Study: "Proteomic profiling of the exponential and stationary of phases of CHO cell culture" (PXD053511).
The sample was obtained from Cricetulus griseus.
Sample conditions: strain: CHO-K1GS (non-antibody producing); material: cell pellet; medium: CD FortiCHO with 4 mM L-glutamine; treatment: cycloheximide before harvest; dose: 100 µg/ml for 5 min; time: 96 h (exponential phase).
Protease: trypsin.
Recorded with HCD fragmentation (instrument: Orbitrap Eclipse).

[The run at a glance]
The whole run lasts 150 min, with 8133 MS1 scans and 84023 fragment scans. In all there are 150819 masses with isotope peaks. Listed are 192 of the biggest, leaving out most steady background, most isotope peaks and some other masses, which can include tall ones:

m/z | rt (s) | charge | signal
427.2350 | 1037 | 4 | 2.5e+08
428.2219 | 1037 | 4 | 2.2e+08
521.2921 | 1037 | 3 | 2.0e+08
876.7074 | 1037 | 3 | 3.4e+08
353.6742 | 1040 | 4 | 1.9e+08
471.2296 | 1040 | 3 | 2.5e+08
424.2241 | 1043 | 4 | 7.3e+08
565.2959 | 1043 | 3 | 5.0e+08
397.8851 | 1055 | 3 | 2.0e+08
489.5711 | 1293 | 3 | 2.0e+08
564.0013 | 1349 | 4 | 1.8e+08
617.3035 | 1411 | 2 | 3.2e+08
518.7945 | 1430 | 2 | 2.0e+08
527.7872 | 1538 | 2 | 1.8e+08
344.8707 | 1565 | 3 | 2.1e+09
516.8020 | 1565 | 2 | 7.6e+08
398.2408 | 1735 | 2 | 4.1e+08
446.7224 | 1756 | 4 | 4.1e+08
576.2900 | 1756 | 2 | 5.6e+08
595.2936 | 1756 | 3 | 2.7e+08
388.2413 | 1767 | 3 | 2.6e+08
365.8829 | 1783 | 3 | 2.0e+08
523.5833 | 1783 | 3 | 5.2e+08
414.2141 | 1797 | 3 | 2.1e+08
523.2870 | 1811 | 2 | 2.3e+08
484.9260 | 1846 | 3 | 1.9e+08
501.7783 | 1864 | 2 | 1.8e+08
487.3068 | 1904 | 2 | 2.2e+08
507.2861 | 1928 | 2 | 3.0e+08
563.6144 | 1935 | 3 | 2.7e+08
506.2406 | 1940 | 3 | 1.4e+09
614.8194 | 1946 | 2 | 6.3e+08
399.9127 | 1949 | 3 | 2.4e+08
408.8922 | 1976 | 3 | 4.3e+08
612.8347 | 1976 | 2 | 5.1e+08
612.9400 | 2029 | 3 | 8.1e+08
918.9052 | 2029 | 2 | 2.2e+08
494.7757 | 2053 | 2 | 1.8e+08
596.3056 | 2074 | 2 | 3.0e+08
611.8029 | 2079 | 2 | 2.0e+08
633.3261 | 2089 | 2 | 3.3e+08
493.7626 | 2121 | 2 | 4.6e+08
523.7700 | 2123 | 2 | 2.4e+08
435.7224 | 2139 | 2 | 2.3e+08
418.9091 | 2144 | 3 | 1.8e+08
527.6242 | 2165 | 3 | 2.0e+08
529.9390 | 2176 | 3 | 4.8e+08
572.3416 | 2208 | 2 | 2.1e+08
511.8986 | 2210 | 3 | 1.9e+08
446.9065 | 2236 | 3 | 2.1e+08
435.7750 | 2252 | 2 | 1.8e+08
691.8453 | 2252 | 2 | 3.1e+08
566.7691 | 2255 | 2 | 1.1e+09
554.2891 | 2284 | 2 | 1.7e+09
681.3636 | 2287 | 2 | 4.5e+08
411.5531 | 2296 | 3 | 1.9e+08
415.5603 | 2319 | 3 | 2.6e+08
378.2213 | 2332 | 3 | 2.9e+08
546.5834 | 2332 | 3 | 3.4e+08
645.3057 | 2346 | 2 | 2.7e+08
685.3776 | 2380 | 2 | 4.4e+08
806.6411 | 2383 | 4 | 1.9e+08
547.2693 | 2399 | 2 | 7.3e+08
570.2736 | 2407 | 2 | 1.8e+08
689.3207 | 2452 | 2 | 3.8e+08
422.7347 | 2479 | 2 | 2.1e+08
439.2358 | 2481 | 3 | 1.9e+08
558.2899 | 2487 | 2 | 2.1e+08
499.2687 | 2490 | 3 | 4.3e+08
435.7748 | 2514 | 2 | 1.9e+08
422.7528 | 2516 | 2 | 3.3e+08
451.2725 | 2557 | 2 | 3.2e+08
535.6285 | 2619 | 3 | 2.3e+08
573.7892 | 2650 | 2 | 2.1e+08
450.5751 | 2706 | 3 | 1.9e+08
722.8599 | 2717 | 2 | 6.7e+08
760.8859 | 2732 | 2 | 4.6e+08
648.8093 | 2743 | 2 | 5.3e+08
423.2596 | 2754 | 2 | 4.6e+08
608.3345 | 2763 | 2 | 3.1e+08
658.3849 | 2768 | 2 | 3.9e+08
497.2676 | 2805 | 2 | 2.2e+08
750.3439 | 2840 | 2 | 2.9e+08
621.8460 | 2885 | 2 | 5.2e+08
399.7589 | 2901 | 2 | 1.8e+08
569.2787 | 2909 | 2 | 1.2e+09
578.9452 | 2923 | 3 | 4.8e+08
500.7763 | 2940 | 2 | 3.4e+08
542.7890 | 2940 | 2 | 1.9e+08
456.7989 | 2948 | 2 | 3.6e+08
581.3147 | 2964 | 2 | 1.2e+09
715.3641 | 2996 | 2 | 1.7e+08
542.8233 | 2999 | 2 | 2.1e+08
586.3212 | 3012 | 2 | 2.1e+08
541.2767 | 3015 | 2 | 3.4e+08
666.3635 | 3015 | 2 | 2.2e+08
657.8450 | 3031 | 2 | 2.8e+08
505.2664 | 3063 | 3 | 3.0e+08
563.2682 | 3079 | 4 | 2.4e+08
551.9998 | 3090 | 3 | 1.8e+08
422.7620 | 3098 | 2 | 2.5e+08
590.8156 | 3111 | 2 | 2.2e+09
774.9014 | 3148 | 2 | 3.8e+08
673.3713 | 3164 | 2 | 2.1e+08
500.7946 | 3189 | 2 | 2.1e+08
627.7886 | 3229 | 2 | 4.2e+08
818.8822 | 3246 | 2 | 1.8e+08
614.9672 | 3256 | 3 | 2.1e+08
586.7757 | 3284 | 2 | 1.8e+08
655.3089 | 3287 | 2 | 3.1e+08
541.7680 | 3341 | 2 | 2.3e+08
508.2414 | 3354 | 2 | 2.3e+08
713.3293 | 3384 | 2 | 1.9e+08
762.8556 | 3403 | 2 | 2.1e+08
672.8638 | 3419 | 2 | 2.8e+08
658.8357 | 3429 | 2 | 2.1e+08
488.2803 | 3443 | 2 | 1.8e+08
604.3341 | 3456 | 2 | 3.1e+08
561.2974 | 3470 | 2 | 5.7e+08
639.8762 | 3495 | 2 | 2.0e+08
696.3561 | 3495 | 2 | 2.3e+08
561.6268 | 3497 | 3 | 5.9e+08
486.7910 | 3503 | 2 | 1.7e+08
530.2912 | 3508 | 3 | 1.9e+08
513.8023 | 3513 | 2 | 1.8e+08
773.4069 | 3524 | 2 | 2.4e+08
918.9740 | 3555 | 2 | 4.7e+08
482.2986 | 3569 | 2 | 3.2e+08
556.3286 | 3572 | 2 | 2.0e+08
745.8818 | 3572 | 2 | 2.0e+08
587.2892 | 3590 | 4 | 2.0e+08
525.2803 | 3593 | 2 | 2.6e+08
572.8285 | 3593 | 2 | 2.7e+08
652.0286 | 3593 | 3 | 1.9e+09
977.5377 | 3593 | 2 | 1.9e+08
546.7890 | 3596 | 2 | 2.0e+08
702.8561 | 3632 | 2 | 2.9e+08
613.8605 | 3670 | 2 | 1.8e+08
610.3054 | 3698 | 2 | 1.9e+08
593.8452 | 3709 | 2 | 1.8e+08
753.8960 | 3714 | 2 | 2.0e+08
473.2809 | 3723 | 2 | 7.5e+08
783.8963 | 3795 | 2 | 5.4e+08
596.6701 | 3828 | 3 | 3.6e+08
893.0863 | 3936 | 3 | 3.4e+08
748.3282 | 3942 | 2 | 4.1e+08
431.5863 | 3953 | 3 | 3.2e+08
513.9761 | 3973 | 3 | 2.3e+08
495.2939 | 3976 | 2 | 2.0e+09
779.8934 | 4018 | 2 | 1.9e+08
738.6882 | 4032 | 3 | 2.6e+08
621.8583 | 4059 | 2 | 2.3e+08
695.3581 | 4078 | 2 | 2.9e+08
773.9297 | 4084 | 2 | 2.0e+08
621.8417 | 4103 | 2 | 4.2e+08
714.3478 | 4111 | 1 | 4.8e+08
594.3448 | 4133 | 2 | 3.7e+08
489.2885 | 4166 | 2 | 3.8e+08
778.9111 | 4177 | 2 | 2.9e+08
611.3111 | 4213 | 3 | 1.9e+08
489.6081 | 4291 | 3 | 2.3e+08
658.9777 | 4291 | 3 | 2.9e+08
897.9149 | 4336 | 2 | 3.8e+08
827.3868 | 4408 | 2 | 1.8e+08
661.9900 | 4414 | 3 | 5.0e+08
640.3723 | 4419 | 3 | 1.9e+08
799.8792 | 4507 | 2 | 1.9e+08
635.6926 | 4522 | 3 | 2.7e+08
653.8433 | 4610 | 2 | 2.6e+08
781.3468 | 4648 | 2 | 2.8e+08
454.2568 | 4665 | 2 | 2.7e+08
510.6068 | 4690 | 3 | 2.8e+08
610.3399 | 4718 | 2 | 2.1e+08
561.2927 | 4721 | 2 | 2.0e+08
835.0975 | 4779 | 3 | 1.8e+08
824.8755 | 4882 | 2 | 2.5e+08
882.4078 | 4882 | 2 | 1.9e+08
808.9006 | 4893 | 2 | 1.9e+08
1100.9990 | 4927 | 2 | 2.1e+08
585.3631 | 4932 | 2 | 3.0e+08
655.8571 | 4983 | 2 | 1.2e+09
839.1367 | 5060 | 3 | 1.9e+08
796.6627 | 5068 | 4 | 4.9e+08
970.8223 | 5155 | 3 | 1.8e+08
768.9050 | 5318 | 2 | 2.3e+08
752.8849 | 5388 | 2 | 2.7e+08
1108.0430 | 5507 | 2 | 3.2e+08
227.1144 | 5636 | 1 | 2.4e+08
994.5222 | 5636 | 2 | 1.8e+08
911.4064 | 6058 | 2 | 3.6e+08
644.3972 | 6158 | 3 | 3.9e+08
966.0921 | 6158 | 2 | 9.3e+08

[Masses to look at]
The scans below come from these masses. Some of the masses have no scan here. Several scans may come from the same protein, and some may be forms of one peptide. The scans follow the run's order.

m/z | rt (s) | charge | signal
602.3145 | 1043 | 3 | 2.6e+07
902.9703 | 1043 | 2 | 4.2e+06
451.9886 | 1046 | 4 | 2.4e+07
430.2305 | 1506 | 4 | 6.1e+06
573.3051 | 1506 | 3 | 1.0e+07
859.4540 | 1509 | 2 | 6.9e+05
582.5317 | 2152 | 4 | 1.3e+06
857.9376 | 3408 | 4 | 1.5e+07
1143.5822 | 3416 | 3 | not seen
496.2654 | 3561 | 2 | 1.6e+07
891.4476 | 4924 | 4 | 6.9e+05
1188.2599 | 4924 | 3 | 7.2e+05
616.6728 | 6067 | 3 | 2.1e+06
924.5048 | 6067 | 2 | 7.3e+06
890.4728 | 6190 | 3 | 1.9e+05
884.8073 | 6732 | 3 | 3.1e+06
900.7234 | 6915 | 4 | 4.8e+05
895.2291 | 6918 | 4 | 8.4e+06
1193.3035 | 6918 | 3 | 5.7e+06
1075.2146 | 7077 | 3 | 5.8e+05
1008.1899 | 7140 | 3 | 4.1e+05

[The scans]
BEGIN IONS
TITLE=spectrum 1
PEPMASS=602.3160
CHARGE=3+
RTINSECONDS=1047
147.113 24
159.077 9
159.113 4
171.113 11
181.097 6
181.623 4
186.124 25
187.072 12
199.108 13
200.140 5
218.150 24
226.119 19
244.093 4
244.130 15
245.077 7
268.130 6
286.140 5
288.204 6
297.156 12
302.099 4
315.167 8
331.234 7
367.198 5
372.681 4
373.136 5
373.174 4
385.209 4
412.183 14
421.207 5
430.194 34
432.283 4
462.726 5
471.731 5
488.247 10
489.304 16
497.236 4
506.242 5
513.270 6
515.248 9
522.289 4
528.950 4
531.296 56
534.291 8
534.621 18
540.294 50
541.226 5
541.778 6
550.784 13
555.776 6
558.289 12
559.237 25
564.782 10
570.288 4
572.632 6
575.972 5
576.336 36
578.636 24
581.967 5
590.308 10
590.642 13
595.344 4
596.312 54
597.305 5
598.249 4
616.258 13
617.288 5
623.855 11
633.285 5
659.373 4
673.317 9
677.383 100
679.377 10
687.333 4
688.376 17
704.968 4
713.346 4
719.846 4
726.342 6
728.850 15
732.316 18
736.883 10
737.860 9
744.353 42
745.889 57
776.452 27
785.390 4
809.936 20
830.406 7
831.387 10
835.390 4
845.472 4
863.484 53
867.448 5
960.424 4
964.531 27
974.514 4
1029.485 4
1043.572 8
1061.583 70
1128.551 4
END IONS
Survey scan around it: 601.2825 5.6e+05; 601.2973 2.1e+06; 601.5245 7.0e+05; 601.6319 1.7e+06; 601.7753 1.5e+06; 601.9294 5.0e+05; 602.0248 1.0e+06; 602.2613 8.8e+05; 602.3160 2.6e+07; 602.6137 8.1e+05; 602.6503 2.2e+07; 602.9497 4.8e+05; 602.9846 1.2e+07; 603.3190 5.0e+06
Annotation: 147.113 y1 | 218.150 y2 | 331.234 y3 | 432.283 y4 | 489.304 y5 | 576.336 y6 | 677.383 y7 | 776.452 y8 | 863.484 y9 | 964.531 y10 | 1061.583 y11 | 531.296 y11^2+ | 595.344 y12^2+ | 623.855 y13^2+ | 688.376 y14^2+ | 745.889 y15^2+ | 809.936 y16^2+ | 540.294 y16^3+ | 867.448 y17^2+ | 578.636 y17^3+ | 187.072 b2 | 315.167 b3 | 430.194 b4 | 559.237 b5 | 616.258 b6 | 744.353 b7 | 372.681 b7^2+ | 421.207 b8^2+ | 471.731 b9^2+ | 1029.485 b10 | 515.248 b10^2+ | 1128.551 b11 | 564.782 b11^2+ | 687.333 b14^2+ | 737.860 b15^2+ | 200.140 y2-H2O | 659.373 y7-H2O | 845.472 y9-H2O | 1043.572 y11-H2O | 522.289 y11-H2O^2+ | 679.377 y14-H2O^2+ | 736.883 y15-H2O^2+ | 297.156 b3-H2O | 412.183 b4-H2O | 541.226 b5-H2O | 598.249 b6-H2O | 726.342 b7-H2O | 462.726 b9-H2O^2+ | 506.242 b10-H2O^2+ | 555.776 b11-H2O^2+ | 728.850 b15-H2O^2+ | 785.390 b16-H2O^2+ | 159.077 a2 | 596.312 p-H2O^3+ | 171.113 PT-CO internal | 181.097 PT-H2O internal | 186.124 GK internal | 199.108 PT internal | 244.130 DK internal | 245.077 DE internal | 268.130 PTS-H2O internal | 286.140 PTS internal | 302.099 DEG internal | 373.174 KDE internal | 385.209 PTSV internal
Leading candidate: ADKDEGKPTSVTSGTLAK, very high

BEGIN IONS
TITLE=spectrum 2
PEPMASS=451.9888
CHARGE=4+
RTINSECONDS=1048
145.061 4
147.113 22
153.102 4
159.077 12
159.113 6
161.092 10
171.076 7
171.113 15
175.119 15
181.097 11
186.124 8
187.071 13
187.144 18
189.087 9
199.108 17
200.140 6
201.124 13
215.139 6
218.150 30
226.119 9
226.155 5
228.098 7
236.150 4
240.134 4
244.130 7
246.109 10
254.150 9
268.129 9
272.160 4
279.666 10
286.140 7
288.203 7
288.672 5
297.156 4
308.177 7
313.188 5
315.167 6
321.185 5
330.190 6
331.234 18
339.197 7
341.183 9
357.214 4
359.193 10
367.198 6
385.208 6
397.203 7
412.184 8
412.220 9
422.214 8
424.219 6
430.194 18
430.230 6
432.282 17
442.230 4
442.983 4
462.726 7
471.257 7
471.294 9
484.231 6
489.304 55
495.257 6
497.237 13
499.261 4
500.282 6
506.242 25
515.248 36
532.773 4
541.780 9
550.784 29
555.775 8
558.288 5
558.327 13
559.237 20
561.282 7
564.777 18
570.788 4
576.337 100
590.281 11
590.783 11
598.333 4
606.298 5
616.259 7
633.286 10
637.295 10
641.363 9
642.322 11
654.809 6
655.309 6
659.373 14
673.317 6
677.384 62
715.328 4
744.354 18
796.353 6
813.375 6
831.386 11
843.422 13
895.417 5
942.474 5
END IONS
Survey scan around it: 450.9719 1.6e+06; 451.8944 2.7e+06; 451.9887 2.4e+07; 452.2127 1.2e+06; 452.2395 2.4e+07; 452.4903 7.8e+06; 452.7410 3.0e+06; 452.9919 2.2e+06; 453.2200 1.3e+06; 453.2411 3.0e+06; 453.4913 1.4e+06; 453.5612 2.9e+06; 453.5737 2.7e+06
The same neutral mass as scan 1, in a different charge state and at about the same time. The peaks in common include scan 1's b11^2+, y1, y2, y3, y4, y5, y6 and y7.
Annotation: 147.113 y1 | 218.150 y2 | 331.234 y3 | 432.282 y4 | 489.304 y5 | 576.337 y6 | 288.672 y6^2+ | 677.384 y7 | 339.197 y7^2+ | 187.071 b2 | 315.167 b3 | 430.194 b4 | 559.237 b5 | 616.259 b6 | 744.354 b7 | 515.248 b10^2+ | 564.777 b11^2+ | 200.140 y2-H2O | 201.124 y2-NH3 | 471.294 y5-H2O | 236.150 y5-H2O^2+ | 558.327 y6-H2O | 279.666 y6-H2O^2+ | 659.373 y7-H2O | 330.190 y7-H2O^2+ | 297.156 b3-H2O | 412.184 b4-H2O | 462.726 b9-H2O^2+ | 506.242 b10-H2O^2+ | 555.775 b11-H2O^2+ | 606.298 b12-H2O^2+ | 159.077 a2 | 145.061 SG internal | 161.092 TS-CO internal | 171.076 TS-H2O internal | 171.113 PT-CO internal | 181.097 PT-H2O internal | 186.124 GK internal | 187.144 TL-CO internal | 189.087 TS internal | 199.108 PT internal | 215.139 TL internal | 226.155 KP internal | 228.098 TSG-H2O internal | 244.130 DK internal | 246.109 TSG internal | 254.150 GTL-H2O internal | 268.129 PTS-H2O internal | 272.160 GTL internal | 286.140 PTS internal | 359.193 SGTL internal | 385.208 PTSV internal | 412.220 EGKP internal
Leading candidate: ADKDEGKPTSVTSGTLAK, very high

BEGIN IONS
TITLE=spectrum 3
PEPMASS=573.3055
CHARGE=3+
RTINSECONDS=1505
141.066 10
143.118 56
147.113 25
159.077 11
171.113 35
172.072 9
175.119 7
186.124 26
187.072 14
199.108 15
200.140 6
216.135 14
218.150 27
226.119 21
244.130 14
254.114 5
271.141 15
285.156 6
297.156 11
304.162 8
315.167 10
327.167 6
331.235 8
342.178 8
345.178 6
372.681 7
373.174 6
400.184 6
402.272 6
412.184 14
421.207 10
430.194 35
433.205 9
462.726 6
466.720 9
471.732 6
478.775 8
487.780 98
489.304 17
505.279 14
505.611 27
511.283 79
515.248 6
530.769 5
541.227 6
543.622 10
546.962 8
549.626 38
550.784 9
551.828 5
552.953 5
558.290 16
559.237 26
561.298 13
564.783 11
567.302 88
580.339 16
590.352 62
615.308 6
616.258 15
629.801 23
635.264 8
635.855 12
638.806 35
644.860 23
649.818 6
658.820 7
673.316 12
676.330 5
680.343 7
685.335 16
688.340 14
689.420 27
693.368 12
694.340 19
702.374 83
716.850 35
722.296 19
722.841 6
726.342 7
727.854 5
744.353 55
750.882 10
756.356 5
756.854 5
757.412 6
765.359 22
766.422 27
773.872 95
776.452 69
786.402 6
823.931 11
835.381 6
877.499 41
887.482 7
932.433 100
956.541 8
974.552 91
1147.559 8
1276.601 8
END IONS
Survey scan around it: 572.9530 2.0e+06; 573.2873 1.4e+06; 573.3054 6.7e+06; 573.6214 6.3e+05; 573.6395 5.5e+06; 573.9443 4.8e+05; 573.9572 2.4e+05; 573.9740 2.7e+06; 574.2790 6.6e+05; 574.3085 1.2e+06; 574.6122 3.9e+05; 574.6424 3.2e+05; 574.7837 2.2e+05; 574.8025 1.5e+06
Annotation: 147.113 y1 | 218.150 y2 | 331.235 y3 | 402.272 y4 | 489.304 y5 | 590.352 y6 | 689.420 y7 | 776.452 y8 | 877.499 y9 | 974.552 y10 | 487.780 y10^2+ | 551.828 y11^2+ | 580.339 y12^2+ | 644.860 y13^2+ | 702.374 y14^2+ | 766.422 y15^2+ | 511.283 y15^3+ | 823.931 y16^2+ | 549.626 y16^3+ | 187.072 b2 | 315.167 b3 | 430.194 b4 | 559.237 b5 | 616.258 b6 | 744.353 b7 | 372.681 b7^2+ | 421.207 b8^2+ | 471.732 b9^2+ | 515.248 b10^2+ | 564.783 b11^2+ | 615.308 b12^2+ | 658.820 b13^2+ | 694.340 b14^2+ | 750.882 b15^2+ | 786.402 b16^2+ | 200.140 y2-H2O | 956.541 y10-H2O | 478.775 y10-H2O^2+ | 635.855 y13-H2O^2+ | 693.368 y14-H2O^2+ | 757.412 y15-H2O^2+ | 297.156 b3-H2O | 412.184 b4-H2O | 541.227 b5-H2O | 726.342 b7-H2O | 462.726 b9-H2O^2+ | 649.818 b13-H2O^2+ | 685.335 b14-H2O^2+ | 159.077 a2 | 567.302 p-H2O^3+ | 186.124 GK internal | 199.108 PT internal | 216.135 DK-CO internal | 244.130 DK internal | 373.174 KDE internal
Leading candidate: ADKDEGKPTSVTSALAK, very high
Probably mixed in: AVNGVESKPLSSDEER (3+), giving 171.113 b2 | 175.119 y1 | 285.156 b3 | 304.162 y2 | 342.178 b4 | 433.205 y3 | 635.264 y5 | 722.296 y6 | 835.381 y7 | 932.433 y8 | 1147.559 y10 | 1276.601 y11

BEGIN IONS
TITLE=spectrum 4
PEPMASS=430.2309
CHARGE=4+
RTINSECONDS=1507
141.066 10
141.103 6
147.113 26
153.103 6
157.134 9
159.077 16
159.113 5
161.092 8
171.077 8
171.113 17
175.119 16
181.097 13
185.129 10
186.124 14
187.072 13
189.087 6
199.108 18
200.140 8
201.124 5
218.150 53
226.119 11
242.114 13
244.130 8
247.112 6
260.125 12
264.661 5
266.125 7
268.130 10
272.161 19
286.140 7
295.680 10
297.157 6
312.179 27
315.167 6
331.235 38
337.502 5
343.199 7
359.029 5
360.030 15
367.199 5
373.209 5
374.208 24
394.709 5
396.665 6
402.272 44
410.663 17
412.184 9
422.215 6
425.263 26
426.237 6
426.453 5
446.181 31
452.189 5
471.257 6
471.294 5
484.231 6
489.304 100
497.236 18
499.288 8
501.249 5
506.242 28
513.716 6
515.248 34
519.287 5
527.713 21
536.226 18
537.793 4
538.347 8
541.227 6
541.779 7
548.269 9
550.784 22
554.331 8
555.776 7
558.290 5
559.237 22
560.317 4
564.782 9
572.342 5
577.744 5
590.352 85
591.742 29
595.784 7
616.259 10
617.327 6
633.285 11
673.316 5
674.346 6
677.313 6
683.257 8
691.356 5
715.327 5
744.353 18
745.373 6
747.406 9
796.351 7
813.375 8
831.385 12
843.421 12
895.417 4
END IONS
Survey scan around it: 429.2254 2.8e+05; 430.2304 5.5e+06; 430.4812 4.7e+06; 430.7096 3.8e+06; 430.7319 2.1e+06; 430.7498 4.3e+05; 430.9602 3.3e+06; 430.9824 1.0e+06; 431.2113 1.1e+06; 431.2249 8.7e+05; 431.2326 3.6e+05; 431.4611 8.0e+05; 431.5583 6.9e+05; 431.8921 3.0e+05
Same neutral mass as scan 3, in a different charge state and at about the same time. Recurring here: scan 3's b10^2+, b11^2+, y1, y2, y3, y4, y5 and y6.
Annotation: 147.113 y1 | 218.150 y2 | 331.235 y3 | 402.272 y4 | 489.304 y5 | 590.352 y6 | 295.680 y6^2+ | 187.072 b2 | 315.167 b3 | 559.237 b5 | 616.259 b6 | 744.353 b7 | 515.248 b10^2+ | 564.782 b11^2+ | 200.140 y2-H2O | 201.124 y2-NH3 | 471.294 y5-H2O | 572.342 y6-H2O | 297.157 b3-H2O | 412.184 b4-H2O | 541.227 b5-H2O | 506.242 b10-H2O^2+ | 555.776 b11-H2O^2+ | 159.077 a2 | 157.134 AL-CO internal | 161.092 TS-CO internal | 171.077 TS-H2O internal | 171.113 PT-CO internal | 181.097 PT-H2O internal | 185.129 AL internal | 186.124 GK internal | 189.087 TS internal | 199.108 PT internal | 242.114 TSA-H2O internal | 244.130 DK internal | 260.125 TSA internal | 268.130 PTS-H2O internal | 272.161 SAL internal | 286.140 PTS internal | 343.199 SALA internal | 373.209 TSAL internal
Leading candidate: ADKDEGKPTSVTSALAK, very high
Probably mixed in: HQADAC(cam)HAYQIIHR (4+), giving 175.119 y1 | 266.125 b2 | 312.179 y2 | 425.263 y3 | 452.189 b4 | 538.347 y4 | 683.257 b6

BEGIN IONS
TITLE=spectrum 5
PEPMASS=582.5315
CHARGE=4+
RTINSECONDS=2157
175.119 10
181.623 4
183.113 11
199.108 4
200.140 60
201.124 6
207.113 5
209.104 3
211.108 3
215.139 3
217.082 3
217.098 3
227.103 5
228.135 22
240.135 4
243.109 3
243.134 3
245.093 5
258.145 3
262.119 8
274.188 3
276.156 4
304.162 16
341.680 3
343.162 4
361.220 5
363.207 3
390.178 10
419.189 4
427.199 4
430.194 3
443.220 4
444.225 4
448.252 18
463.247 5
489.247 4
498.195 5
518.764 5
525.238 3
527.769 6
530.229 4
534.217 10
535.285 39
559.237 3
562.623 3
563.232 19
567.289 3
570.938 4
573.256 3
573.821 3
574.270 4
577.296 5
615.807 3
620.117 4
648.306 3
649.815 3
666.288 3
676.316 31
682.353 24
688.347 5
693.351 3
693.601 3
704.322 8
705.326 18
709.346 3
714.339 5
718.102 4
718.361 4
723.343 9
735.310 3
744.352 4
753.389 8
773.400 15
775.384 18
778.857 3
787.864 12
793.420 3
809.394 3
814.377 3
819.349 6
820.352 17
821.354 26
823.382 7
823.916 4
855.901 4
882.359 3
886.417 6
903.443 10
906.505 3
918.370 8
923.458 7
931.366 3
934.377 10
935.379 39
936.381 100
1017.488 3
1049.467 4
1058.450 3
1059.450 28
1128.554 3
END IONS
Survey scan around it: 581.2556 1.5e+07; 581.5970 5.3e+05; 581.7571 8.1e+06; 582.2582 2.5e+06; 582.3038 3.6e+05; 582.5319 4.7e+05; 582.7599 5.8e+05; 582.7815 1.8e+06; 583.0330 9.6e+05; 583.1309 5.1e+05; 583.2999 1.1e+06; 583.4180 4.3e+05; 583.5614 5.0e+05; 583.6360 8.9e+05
Annotation: 175.119 y1 | 274.188 y2 | 361.220 y3 | 448.252 y4 | 535.285 y5 | 682.353 y6 | 341.680 y6^2+ | 753.389 y7 | 649.815 y12^2+ | 430.194 b4 | 559.237 b5 | 744.352 b7 | 1128.554 b11 | 723.343 b14^2+ | 787.864 b15^2+ | 823.382 b16^2+ | 778.857 b15-H2O^2+ | 814.377 b16-H2O^2+
Leading candidate: ADKDEGKPTSVTSEEAFSSSVR, very high
Probably mixed in: NLDDGIDDER (2+), giving 228.135 b2 | 304.162 y2 | 343.162 b3 | 419.189 y3 | 534.217 y4 | 704.322 y6 | 819.349 y7 | 934.377 y8

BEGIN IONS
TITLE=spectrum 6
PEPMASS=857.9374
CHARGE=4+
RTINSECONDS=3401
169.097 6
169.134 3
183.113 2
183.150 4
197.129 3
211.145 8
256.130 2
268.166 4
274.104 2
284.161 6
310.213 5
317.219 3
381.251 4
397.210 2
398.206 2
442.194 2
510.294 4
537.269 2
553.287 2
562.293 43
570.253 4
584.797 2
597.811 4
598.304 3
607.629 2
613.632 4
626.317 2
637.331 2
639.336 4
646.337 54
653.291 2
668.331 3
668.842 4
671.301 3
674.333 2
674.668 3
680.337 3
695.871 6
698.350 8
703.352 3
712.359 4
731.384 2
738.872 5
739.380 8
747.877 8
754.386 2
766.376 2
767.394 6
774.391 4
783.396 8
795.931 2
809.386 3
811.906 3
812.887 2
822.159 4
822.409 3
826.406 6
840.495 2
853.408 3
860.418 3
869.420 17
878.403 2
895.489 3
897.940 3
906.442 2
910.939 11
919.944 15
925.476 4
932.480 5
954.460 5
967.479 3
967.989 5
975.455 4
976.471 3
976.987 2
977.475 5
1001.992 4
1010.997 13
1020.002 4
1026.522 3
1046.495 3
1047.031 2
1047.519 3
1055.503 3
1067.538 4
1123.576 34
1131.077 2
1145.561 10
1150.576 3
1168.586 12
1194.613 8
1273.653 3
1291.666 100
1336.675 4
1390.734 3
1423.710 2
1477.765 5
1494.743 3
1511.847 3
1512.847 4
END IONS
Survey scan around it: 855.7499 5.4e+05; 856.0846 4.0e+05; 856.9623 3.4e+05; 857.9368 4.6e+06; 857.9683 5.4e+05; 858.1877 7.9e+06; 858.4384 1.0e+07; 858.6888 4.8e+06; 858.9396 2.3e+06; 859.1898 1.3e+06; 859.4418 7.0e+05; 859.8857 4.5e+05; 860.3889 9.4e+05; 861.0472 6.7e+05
Annotation: 317.219 y3 | 698.350 y6 | 826.406 y7 | 925.476 y8 | 1026.522 y9 | 1123.576 y10 | 562.293 y10^2+ | 1194.613 y11 | 597.811 y11^2+ | 1291.666 y12 | 646.337 y12^2+ | 1390.734 y13 | 695.871 y13^2+ | 1477.765 y14 | 795.931 y15^2+ | 932.480 y18^2+ | 967.989 y19^2+ | 1047.031 y21^2+ | 1131.077 y23^2+ | 754.386 y23^3+ | 211.145 b2 | 310.213 b3 | 381.251 b4 | 510.294 b5 | 639.336 b6 | 767.394 b7 | 895.489 b8 | 1067.538 b10 | 1168.586 b11 | 584.797 b11^2+ | 1336.675 b13 | 668.842 b13^2+ | 1423.710 b14 | 712.359 b14^2+ | 1494.743 b15 | 747.877 b15^2+ | 783.396 b16^2+ | 811.906 b17^2+ | 869.420 b18^2+ | 919.944 b19^2+ | 1020.002 b21^2+ | 680.337 y6-H2O | 809.386 y7-NH3 | 553.287 y10-H2O^2+ | 1273.653 y12-H2O | 637.331 y12-H2O^2+ | 1150.576 b11-H2O | 703.352 b14-H2O^2+ | 738.872 b15-H2O^2+ | 774.391 b16-H2O^2+ | 860.418 b18-H2O^2+ | 910.939 b19-H2O^2+ | 967.479 b20-H2O^2+ | 1010.997 b21-H2O^2+ | 183.150 a2 | 169.097 PA internal | 169.134 PV-CO internal | 197.129 PV internal | 256.130 PAS internal | 268.166 PVA internal | 274.104 GDT internal | 284.161 SVP internal | 397.210 PVAE internal | 398.206 PASAA internal | 739.380 b15-H2O^2+ M+1
Leading candidate: LPVAEEQKGDTPASAAGDTLSVPAPTVQHEDAVK, very high

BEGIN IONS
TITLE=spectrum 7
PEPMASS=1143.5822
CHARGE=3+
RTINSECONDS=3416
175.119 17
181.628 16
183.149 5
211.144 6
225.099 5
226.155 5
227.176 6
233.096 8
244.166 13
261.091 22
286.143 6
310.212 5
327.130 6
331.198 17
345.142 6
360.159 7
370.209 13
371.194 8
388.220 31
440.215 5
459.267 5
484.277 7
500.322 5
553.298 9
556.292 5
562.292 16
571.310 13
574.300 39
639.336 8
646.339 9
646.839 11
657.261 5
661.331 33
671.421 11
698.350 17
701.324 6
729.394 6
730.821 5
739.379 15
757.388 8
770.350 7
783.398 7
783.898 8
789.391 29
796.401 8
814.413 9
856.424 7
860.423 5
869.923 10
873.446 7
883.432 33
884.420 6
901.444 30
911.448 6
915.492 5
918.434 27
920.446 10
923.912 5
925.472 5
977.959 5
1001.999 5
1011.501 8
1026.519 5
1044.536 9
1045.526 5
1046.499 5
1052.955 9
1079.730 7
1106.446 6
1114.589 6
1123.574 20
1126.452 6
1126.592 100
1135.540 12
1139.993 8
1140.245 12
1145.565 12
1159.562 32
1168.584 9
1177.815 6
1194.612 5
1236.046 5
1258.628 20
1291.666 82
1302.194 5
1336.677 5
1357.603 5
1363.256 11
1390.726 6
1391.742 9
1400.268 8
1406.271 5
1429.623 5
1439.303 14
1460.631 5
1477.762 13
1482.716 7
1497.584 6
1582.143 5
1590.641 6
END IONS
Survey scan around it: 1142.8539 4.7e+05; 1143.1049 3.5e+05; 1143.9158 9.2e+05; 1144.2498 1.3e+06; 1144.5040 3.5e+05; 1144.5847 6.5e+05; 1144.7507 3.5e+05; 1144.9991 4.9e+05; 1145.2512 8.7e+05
The same neutral mass as scan 6, at another charge and at about the same time. The peaks in common include scan 6's y9, y10, y10^2+, y11, y12, y12^2+, y13 and y14.
Annotation: 698.350 y6 | 925.472 y8 | 1026.519 y9 | 1123.574 y10 | 562.292 y10^2+ | 1194.612 y11 | 1291.666 y12 | 646.339 y12^2+ | 1390.726 y13 | 1477.762 y14 | 739.379 y14^2+ | 211.144 b2 | 310.212 b3 | 639.336 b6 | 1168.584 b11 | 1336.677 b13 | 783.398 b16^2+ | 1258.628 y26-H2O^2+ | 860.423 b18-H2O^2+ | 183.149 a2 | 345.142 AGDT internal | 646.839 y12^2+ M+1 | 783.898 b16^2+ M+1
Leading candidate: LPVAEEQKGDTPASAAGDTLSVPAPTVQHEDAVK, high

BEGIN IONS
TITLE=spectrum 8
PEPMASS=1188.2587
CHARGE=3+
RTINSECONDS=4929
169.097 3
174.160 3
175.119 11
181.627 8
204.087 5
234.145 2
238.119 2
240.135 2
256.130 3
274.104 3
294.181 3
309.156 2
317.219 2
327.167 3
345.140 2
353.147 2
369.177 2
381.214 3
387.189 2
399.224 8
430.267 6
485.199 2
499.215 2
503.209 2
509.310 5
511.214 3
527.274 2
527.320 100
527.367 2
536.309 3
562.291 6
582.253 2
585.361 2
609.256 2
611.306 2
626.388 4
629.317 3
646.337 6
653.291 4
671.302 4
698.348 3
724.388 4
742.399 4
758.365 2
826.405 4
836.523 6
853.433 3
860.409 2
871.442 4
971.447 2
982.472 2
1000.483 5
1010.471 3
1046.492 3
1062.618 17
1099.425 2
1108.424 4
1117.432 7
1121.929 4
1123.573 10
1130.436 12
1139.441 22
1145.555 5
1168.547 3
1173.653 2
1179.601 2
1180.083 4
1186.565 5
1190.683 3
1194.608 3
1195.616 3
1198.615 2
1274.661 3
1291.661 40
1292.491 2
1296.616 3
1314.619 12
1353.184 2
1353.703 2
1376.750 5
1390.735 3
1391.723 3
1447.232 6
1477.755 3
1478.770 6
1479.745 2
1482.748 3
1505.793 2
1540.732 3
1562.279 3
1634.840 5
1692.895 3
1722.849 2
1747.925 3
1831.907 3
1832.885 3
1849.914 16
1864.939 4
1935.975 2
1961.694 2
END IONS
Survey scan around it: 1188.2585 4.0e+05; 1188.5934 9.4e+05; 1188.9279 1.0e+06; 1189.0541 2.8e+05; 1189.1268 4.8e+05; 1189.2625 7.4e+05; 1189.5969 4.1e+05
Annotation: 317.219 y3 | 698.348 y6 | 826.405 y7 | 1123.573 y10 | 562.291 y10^2+ | 1194.608 y11 | 1291.661 y12 | 646.337 y12^2+ | 1390.735 y13 | 1477.755 y14 | 274.104 b3 | 671.302 b8 | 353.147 b4-H2O | 511.214 b6-H2O | 582.253 b7-H2O | 653.291 b8-H2O | 1540.732 b17-NH3 | 1195.616 y11 M+1 | 1478.770 y14 M+1
Leading candidate: GDTPASAASTGEAQIISAAGDTLSVPAPTVQHEDAVK, high

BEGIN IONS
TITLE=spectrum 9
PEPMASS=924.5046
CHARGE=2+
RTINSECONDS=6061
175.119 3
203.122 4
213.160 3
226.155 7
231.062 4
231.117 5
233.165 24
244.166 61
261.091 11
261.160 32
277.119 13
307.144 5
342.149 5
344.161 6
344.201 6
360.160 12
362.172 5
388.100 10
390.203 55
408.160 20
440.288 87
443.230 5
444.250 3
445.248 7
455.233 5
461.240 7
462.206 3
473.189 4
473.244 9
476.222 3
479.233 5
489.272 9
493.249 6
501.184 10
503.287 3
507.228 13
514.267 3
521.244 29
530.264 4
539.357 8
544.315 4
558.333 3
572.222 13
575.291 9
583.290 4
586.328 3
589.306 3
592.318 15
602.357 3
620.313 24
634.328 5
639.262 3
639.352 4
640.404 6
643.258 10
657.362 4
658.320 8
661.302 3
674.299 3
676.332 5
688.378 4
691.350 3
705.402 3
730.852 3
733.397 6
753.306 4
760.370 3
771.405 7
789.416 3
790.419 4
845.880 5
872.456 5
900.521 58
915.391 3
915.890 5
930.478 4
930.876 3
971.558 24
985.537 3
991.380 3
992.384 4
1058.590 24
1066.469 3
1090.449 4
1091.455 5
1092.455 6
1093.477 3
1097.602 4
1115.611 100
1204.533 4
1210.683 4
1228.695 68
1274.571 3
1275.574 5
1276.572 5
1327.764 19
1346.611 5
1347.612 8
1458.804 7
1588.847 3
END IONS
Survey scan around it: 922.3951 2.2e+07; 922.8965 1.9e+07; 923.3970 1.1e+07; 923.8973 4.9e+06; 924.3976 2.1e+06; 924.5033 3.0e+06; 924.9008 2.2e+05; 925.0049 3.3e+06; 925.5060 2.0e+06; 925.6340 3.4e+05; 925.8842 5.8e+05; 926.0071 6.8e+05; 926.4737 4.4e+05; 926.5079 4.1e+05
Annotation: 244.166 y2 | 440.288 y4 | 539.357 y5 | 640.404 y6 | 900.521 y8 | 971.558 y9 | 1058.590 y10 | 1115.611 y11 | 1228.695 y12 | 1327.764 y13 | 1458.804 y14 | 261.160 b2 | 390.203 b3 | 521.244 b4 | 620.313 b5 | 733.397 b6 | 790.419 b7 | 226.155 y2-H2O | 1097.602 y11-H2O | 1210.683 y12-H2O | 930.478 b9-H2O | 233.165 a2 | 493.249 a4 | 592.318 a5 | 705.402 a6 | 203.122 MV-CO internal | 213.160 VL internal | 231.117 MV internal | 261.091 EM internal | 277.119 FE internal | 342.149 EMV-H2O internal | 344.161 PYT-H2O internal | 344.201 MVL internal | 360.160 EMV internal | 362.172 PYT internal | 408.160 FEM internal | 461.240 PYTV internal | 473.244 EMVL internal | 507.228 FEMV internal | 657.362 PYTVPV internal
Leading candidate: LFEMVLGSAPYTVPVPK, very high

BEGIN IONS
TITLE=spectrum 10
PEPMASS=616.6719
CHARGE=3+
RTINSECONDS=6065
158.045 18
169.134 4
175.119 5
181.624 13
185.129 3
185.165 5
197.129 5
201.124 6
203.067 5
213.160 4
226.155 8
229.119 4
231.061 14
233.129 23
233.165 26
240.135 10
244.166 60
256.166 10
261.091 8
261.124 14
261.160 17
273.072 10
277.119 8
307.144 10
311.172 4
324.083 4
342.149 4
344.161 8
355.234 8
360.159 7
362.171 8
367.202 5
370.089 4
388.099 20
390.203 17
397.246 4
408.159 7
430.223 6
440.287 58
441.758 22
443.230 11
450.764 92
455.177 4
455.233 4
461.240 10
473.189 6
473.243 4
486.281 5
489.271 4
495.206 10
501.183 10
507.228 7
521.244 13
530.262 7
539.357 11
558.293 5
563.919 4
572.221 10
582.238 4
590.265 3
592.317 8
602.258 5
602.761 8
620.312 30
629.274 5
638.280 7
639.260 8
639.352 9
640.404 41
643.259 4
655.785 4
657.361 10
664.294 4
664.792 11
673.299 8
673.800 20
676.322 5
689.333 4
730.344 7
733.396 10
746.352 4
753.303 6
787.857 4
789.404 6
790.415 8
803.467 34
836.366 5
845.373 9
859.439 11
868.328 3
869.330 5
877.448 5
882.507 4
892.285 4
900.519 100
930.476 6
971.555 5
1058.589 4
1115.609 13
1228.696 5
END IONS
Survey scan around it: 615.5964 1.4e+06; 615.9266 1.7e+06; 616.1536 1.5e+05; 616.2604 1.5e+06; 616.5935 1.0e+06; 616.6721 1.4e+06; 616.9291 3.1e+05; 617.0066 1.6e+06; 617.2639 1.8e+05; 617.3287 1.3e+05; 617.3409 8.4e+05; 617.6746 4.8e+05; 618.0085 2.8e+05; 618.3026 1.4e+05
Same neutral mass as scan 9, in a different charge state and at about the same time. The peaks in common include scan 9's y4, y5, y6, y8, y9, y10, y11 and y12.
Annotation: 244.166 y2 | 440.287 y4 | 539.357 y5 | 640.404 y6 | 803.467 y7 | 900.519 y8 | 450.764 y8^2+ | 971.555 y9 | 486.281 y9^2+ | 1058.589 y10 | 1115.609 y11 | 1228.696 y12 | 261.160 b2 | 390.203 b3 | 521.244 b4 | 620.312 b5 | 733.396 b6 | 790.415 b7 | 877.448 b8 | 226.155 y2-H2O | 882.507 y8-H2O | 441.758 y8-H2O^2+ | 859.439 b8-H2O | 930.476 b9-H2O | 233.165 a2 | 592.317 a5 | 169.134 VP-CO internal | 185.165 VL-CO internal | 197.129 VP internal | 201.124 TV internal | 213.160 VL internal | 233.129 PY-CO internal | 261.091 EM internal | 261.124 PY internal | 277.119 FE internal | 342.149 EMV-H2O internal | 344.161 PYT-H2O internal | 360.159 EMV internal | 362.171 PYT internal | 397.246 TVPV internal | 408.159 FEM internal | 461.240 PYTV internal | 473.243 EMVL internal | 507.228 FEMV internal | 558.293 PYTVP internal | 657.361 PYTVPV internal
Leading candidate: LFEMVLGSAPYTVPVPK, very high

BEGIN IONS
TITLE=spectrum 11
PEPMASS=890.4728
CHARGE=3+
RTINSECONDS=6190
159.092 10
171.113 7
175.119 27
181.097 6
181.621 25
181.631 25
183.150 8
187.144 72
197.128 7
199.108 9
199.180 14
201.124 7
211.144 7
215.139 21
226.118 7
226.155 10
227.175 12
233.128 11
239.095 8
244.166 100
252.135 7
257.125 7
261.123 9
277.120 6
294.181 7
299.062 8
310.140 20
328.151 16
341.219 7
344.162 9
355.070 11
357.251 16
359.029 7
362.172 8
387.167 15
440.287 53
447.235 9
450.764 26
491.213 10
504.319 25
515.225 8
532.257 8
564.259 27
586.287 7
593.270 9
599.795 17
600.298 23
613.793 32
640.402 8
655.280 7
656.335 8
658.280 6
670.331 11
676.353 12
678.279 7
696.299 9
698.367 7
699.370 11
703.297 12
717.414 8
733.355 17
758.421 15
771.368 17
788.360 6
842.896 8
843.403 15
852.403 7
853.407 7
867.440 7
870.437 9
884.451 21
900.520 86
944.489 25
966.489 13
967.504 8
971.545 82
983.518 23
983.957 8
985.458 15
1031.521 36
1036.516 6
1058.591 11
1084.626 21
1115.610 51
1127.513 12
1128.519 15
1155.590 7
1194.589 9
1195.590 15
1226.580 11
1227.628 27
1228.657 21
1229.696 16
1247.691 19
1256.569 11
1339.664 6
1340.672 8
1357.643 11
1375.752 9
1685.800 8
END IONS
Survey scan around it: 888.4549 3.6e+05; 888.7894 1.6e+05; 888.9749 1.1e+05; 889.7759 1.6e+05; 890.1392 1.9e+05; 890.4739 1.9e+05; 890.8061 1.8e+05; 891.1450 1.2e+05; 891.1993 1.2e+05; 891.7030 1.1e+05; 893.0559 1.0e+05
Annotation: 244.166 y2 | 440.287 y4 | 640.402 y6 | 900.520 y8 | 450.764 y8^2+ | 1058.591 y10 | 1115.610 y11 | 1227.628 y22^2+ | 215.139 b2 | 226.155 y2-H2O | 867.440 y16-NH3^2+ | 197.128 b2-H2O | 294.181 b3-H2O | 187.144 a2 | 344.162 PYT-H2O internal | 362.172 PYT internal
Leading candidate: TIPYSDKLFEM(ox)VLGSAPYTVPVPK as its M+1 isotope, high

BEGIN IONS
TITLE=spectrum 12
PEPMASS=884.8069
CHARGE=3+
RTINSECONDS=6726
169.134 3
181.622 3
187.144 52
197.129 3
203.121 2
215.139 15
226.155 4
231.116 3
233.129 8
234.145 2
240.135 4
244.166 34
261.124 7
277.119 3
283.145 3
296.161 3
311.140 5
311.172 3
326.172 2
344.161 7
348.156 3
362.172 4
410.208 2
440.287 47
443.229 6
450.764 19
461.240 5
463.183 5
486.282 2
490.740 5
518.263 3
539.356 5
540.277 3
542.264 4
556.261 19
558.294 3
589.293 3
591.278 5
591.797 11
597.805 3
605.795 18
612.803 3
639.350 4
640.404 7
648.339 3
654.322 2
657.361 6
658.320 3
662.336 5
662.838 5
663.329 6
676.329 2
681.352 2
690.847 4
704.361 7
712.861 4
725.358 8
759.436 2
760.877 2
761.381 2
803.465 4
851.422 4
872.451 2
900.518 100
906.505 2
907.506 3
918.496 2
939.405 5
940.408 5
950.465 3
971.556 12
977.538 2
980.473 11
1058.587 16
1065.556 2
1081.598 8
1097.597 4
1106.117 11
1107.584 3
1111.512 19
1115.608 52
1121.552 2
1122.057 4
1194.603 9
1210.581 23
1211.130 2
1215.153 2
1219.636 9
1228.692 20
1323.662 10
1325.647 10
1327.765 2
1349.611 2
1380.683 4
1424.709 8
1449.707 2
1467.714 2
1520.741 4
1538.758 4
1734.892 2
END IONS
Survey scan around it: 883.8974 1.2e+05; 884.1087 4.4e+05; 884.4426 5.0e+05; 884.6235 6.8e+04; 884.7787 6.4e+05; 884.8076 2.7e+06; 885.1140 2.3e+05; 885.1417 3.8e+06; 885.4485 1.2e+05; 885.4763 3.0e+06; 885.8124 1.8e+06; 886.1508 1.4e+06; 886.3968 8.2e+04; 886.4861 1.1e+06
Against scan 9, the neutral mass is about 804.40 Da heavier. The peaks in common include scan 9's y5, y6, y8, y9, y10, y11, y12 and y13. Shifted by that mass: scan 9's b2 to 1065.556 (b9 here), b3 to 1194.603 (b10 here), b4 to 1325.647 (b11 here), b5 to 1424.709 (b12 here).
Annotation: 244.166 y2 | 440.287 y4 | 539.356 y5 | 640.404 y6 | 803.465 y7 | 900.518 y8 | 450.764 y8^2+ | 971.556 y9 | 486.282 y9^2+ | 1058.587 y10 | 1115.608 y11 | 1228.692 y12 | 1327.765 y13 | 1219.636 y22^2+ | 215.139 b2 | 918.496 b8 | 1065.556 b9 | 1194.603 b10 | 597.805 b10^2+ | 1325.647 b11 | 663.329 b11^2+ | 1424.709 b12 | 712.861 b12^2+ | 226.155 y2-H2O | 1097.597 y11-H2O | 1211.130 y22-NH3^2+ | 197.129 b2-H2O | 589.293 b10-NH3^2+ | 654.322 b11-H2O^2+ | 187.144 a2 | 203.121 MV-CO internal | 231.116 MV internal | 233.129 PY-CO internal | 261.124 PY internal | 277.119 FE internal | 344.161 PYT-H2O internal | 348.156 PYS internal | 362.172 PYT internal | 461.240 IPYS internal | 463.183 PYSD internal | 558.294 PYTVP internal | 591.278 PYSDK internal | 657.361 PYTVPV internal | 704.361 PYSDKL internal
Leading candidate: TIPYSDKLFEMVLGSAPYTVPVPK, very high

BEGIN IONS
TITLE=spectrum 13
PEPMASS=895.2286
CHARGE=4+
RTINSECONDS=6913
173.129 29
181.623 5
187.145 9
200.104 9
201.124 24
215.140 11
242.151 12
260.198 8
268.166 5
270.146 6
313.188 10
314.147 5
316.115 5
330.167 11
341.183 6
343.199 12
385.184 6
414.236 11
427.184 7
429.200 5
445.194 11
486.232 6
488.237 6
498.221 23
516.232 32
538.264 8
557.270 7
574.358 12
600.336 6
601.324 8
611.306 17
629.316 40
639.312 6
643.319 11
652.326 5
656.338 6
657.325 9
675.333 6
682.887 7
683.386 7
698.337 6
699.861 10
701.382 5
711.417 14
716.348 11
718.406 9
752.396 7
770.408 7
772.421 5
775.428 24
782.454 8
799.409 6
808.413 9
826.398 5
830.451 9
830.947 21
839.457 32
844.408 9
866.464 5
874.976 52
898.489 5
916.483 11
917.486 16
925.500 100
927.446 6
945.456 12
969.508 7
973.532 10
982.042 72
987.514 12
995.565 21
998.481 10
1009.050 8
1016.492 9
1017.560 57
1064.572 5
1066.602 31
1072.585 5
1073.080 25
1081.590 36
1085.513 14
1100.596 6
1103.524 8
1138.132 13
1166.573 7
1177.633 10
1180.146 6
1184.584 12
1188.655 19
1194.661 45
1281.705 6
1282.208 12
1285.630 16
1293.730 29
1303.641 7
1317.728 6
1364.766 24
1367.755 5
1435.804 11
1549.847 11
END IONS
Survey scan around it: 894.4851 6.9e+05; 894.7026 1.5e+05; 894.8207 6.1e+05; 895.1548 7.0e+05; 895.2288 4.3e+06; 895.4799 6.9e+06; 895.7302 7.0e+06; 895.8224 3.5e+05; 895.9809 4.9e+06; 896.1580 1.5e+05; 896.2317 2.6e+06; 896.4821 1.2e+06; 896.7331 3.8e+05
Annotation: 260.198 y2 | 187.145 y3^2+ | 574.358 y5 | 711.417 y6 | 782.454 y7 | 995.565 y9 | 1066.602 y10 | 1194.661 y11 | 1293.730 y12 | 1364.766 y13 | 682.887 y13^2+ | 1435.804 y14 | 718.406 y14^2+ | 1549.847 y15 | 775.428 y15^2+ | 839.457 y16^2+ | 874.976 y17^2+ | 925.500 y18^2+ | 982.042 y19^2+ | 1017.560 y20^2+ | 1081.590 y21^2+ | 1138.132 y22^2+ | 1188.655 y23^2+ | 1281.705 y25^2+ | 1367.755 y27^2+ | 201.124 b2 | 330.167 b3 | 445.194 b4 | 516.232 b5 | 629.316 b6 | 716.348 b7 | 844.408 b8 | 945.456 b9 | 1016.492 b10 | 1103.524 b11 | 1303.641 b13 | 1177.633 y11-NH3 | 830.451 y16-H2O^2+ | 830.947 y16-NH3^2+ | 866.464 y17-NH3^2+ | 973.532 y19-NH3^2+ | 1009.050 y20-NH3^2+ | 1072.585 y21-H2O^2+ | 1073.080 y21-NH3^2+ | 1180.146 y23-NH3^2+ | 427.184 b4-H2O | 498.221 b5-H2O | 611.306 b6-H2O | 698.337 b7-H2O | 826.398 b8-H2O | 927.446 b9-H2O | 998.481 b10-H2O | 1085.513 b11-H2O | 1184.584 b12-H2O | 1285.630 b13-H2O | 173.129 a2 | 488.237 a5 | 601.324 a6 | 200.104 QA internal | 215.140 TL internal | 242.151 LQ internal | 313.188 LQA internal | 314.147 AQN internal | 316.115 EDA internal | 343.199 TLQ internal | 385.184 AQNA internal | 414.236 TLQA internal | 429.200 LEDA internal | 683.386 y13^2+ M+1 | 1282.208 y25^2+ M+1
Leading candidate: SLEDALSQTASVTLQAITAQNAAVQAVNAHSNILK, very high

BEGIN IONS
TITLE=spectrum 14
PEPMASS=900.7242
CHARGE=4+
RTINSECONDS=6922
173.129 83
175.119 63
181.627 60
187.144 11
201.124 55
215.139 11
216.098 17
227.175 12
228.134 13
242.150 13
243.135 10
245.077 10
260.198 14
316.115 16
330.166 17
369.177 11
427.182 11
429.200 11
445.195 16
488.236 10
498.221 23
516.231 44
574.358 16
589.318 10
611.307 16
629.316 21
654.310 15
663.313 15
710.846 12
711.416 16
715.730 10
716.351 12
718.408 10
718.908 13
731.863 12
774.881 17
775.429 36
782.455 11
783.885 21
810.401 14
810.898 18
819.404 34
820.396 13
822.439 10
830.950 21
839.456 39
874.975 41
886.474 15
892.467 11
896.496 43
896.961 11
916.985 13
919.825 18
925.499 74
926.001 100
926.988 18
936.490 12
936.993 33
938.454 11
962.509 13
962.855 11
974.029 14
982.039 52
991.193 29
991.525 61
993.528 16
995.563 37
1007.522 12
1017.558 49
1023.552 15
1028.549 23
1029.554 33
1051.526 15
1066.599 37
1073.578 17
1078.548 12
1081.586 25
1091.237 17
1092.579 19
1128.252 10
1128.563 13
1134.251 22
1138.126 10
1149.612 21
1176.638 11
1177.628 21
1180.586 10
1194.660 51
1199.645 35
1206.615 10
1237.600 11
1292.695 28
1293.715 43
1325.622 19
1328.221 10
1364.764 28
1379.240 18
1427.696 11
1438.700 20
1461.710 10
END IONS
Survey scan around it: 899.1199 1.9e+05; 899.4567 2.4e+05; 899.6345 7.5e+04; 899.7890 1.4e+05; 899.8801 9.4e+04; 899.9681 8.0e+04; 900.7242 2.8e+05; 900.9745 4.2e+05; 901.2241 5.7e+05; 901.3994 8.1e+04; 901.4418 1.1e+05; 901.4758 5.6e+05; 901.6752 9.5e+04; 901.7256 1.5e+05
Annotation: -
Leading candidate: not identified

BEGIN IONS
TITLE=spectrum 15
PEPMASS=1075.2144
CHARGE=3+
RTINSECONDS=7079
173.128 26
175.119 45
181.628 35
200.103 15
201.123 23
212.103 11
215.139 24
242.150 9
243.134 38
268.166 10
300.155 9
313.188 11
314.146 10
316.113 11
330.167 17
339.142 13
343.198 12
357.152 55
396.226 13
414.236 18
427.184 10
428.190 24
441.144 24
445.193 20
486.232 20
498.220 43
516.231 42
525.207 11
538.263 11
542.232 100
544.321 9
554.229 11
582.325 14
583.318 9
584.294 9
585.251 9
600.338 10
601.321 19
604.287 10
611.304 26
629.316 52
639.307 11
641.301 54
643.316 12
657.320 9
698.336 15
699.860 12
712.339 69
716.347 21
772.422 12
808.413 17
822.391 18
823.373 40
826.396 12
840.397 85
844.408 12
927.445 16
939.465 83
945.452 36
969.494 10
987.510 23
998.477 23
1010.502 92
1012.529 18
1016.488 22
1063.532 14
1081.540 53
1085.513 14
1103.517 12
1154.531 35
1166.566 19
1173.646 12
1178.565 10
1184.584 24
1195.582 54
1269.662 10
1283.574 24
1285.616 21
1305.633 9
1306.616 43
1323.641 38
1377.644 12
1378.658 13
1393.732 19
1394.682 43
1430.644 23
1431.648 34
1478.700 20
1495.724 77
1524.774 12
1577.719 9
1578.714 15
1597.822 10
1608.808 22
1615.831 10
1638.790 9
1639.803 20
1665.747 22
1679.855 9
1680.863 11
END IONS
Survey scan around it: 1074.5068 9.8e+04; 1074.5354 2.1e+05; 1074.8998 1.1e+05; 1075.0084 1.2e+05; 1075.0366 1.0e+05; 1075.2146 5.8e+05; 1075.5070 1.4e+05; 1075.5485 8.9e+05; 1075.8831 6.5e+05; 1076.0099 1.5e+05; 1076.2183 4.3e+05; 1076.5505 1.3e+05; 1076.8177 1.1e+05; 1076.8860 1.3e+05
Relative to scan 13, the neutral mass is about 354.26 Da lighter. The peaks in common include that scan's b4, b5, b6, b7, b8, b9, b10 and b11. Moved by the same mass: that scan's y6 to 357.152 (y3 here), y7 to 428.190 (y4 here), y9 to 641.301 (y6 here), y10 to 712.339 (y7 here), y11 to 840.397 (y8 here).
Annotation: 357.152 y3 | 428.190 y4 | 542.232 y5 | 641.301 y6 | 712.339 y7 | 840.397 y8 | 939.465 y9 | 1010.502 y10 | 1081.540 y11 | 1195.582 y12 | 1323.641 y13 | 1394.682 y14 | 1495.724 y15 | 1608.808 y16 | 1679.855 y17 | 201.123 b2 | 330.167 b3 | 445.193 b4 | 516.231 b5 | 629.316 b6 | 716.347 b7 | 844.408 b8 | 945.452 b9 | 1016.488 b10 | 1103.517 b11 | 1615.831 b16 | 339.142 y3-H2O | 525.207 y5-NH3 | 822.391 y8-H2O | 823.373 y8-NH3 | 1063.532 y11-H2O | 1178.565 y12-NH3 | 1305.633 y13-H2O | 1306.616 y13-NH3 | 1377.644 y14-NH3 | 1478.700 y15-NH3 | 427.184 b4-H2O | 498.220 b5-H2O | 611.304 b6-H2O | 698.336 b7-H2O | 826.396 b8-H2O | 927.445 b9-H2O | 998.477 b10-H2O | 1085.513 b11-H2O | 1184.584 b12-H2O | 1597.822 b16-H2O | 173.128 a2 | 601.321 a6 | 200.103 QA internal | 215.139 TL internal | 242.150 LQ internal | 243.134 LE internal | 300.155 DAL internal | 313.188 LQA internal | 314.146 AQN internal | 316.113 EDA internal | 343.198 TLQ internal | 414.236 TLQA internal | 1378.658 y14-NH3 M+1 | 1680.863 y17 M+1
Leading candidate: SLEDALSQTASVTLQAITAQNAAVQAVNAHSN, very high

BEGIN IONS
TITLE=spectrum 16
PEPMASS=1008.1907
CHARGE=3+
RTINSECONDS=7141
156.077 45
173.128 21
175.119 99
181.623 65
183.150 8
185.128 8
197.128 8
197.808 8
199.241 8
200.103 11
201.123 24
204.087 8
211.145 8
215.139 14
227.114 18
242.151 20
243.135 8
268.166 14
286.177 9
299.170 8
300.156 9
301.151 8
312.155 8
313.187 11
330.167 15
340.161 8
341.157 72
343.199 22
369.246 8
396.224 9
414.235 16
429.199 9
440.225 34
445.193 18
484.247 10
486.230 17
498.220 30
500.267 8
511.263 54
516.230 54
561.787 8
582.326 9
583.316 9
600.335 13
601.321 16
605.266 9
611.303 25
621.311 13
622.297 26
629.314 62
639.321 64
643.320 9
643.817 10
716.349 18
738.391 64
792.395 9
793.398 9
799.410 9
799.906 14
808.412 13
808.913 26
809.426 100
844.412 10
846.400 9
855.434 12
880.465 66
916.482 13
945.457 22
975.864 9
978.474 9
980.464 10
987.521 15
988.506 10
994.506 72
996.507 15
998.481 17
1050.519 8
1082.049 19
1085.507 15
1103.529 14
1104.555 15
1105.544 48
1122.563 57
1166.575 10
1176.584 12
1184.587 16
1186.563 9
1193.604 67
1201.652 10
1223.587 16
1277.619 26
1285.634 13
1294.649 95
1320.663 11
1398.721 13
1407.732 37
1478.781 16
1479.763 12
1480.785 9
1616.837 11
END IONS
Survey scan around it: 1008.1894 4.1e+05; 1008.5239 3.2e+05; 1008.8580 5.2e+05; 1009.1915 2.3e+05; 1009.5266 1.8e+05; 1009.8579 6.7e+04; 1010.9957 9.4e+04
Relative to scan 15, the neutral mass is about 201.07 Da lighter. Recurring here: scan 15's b3, b4, b5, b6, b7, b8, b9 and b11. Shifted by that mass: scan 15's y3 to 156.077 (y1 here), y4 to 227.114 (y2 here), y5 to 341.157 (y3 here), y6 to 440.225 (y4 here), y7 to 511.263 (y5 here).
Annotation: 156.077 y1 | 227.114 y2 | 341.157 y3 | 440.225 y4 | 511.263 y5 | 639.321 y6 | 738.391 y7 | 809.426 y8 | 880.465 y9 | 994.506 y10 | 1122.563 y11 | 561.787 y11^2+ | 1193.604 y12 | 1294.649 y13 | 1407.732 y14 | 1478.781 y15 | 201.123 b2 | 330.167 b3 | 445.193 b4 | 516.230 b5 | 629.314 b6 | 716.349 b7 | 844.412 b8 | 945.457 b9 | 1103.529 b11 | 622.297 y6-NH3 | 792.395 y8-NH3 | 1105.544 y11-NH3 | 1176.584 y12-NH3 | 1277.619 y13-NH3 | 312.155 b3-H2O | 498.220 b5-H2O | 611.303 b6-H2O | 998.481 b10-H2O | 1085.507 b11-H2O | 1184.587 b12-H2O | 1285.634 b13-H2O | 1398.721 b14-H2O | 173.128 a2 | 601.321 a6 | 185.128 AL internal | 197.128 TL-H2O internal | 200.103 QA internal | 215.139 TL internal | 242.151 LQ internal | 243.135 LE internal | 268.166 AIT-H2O internal | 286.177 AIT internal | 299.170 AVQ internal | 300.156 DAL internal | 301.151 QTA internal | 313.187 LQA internal | 343.199 TLQ internal | 414.235 TLQA internal | 429.199 LEDA internal
Leading candidate: SLEDALSQTASVTLQAITAQNAAVQAVNAH, very high

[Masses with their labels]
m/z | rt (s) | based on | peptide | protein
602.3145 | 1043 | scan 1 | ADKDEGKPTSVTSGTLAK | a variant or close relative of Immt
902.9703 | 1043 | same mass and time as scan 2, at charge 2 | ADKDEGKPTSVTSGTLAK | a variant or close relative of Immt
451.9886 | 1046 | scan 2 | ADKDEGKPTSVTSGTLAK | a variant or close relative of Immt
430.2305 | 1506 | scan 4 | ADKDEGKPTSVTSALAK | a variant or close relative of Immt
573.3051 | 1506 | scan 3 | ADKDEGKPTSVTSALAK | a variant or close relative of Immt
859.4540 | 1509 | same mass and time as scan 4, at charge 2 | ADKDEGKPTSVTSALAK | a variant or close relative of Immt
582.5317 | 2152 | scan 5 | ADKDEGKPTSVTSEEAFSSSVR | Immt
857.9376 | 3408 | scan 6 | LPVAEEQKGDTPASAAGDTLSVPAPTVQHEDAVK | a variant or close relative of Immt
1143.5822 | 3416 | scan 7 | LPVAEEQKGDTPASAAGDTLSVPAPTVQHEDAVK | a variant or close relative of Immt
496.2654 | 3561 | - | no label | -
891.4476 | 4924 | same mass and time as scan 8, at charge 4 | GDTPASAASTGEAQIISAAGDTLSVPAPTVQHEDAVK | Immt
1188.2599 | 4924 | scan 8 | GDTPASAASTGEAQIISAAGDTLSVPAPTVQHEDAVK | Immt
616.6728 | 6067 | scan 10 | LFEMVLGSAPYTVPVPK | Immt
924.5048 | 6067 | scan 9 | LFEMVLGSAPYTVPVPK | Immt
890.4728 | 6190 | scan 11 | TIPYSDKLFEM(ox)VLGSAPYTVPVPK as its M+1 isotope | Immt
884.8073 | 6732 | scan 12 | TIPYSDKLFEMVLGSAPYTVPVPK | Immt
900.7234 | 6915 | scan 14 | no label | -
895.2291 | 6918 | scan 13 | SLEDALSQTASVTLQAITAQNAAVQAVNAHSNILK | Immt
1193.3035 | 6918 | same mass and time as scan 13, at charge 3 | SLEDALSQTASVTLQAITAQNAAVQAVNAHSNILK | Immt
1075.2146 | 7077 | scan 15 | SLEDALSQTASVTLQAITAQNAAVQAVNAHSN | Immt
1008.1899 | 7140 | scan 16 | SLEDALSQTASVTLQAITAQNAAVQAVNAH | Immt

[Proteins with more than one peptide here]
- Scans 1, 2, 3, 4, 5, 6, 7, 8, 9, 10, 11, 12, 13, 15 and 16: 10 peptides of MICOS complex subunit MIC60 (Immt, A0A8C2M207) or of its close relatives.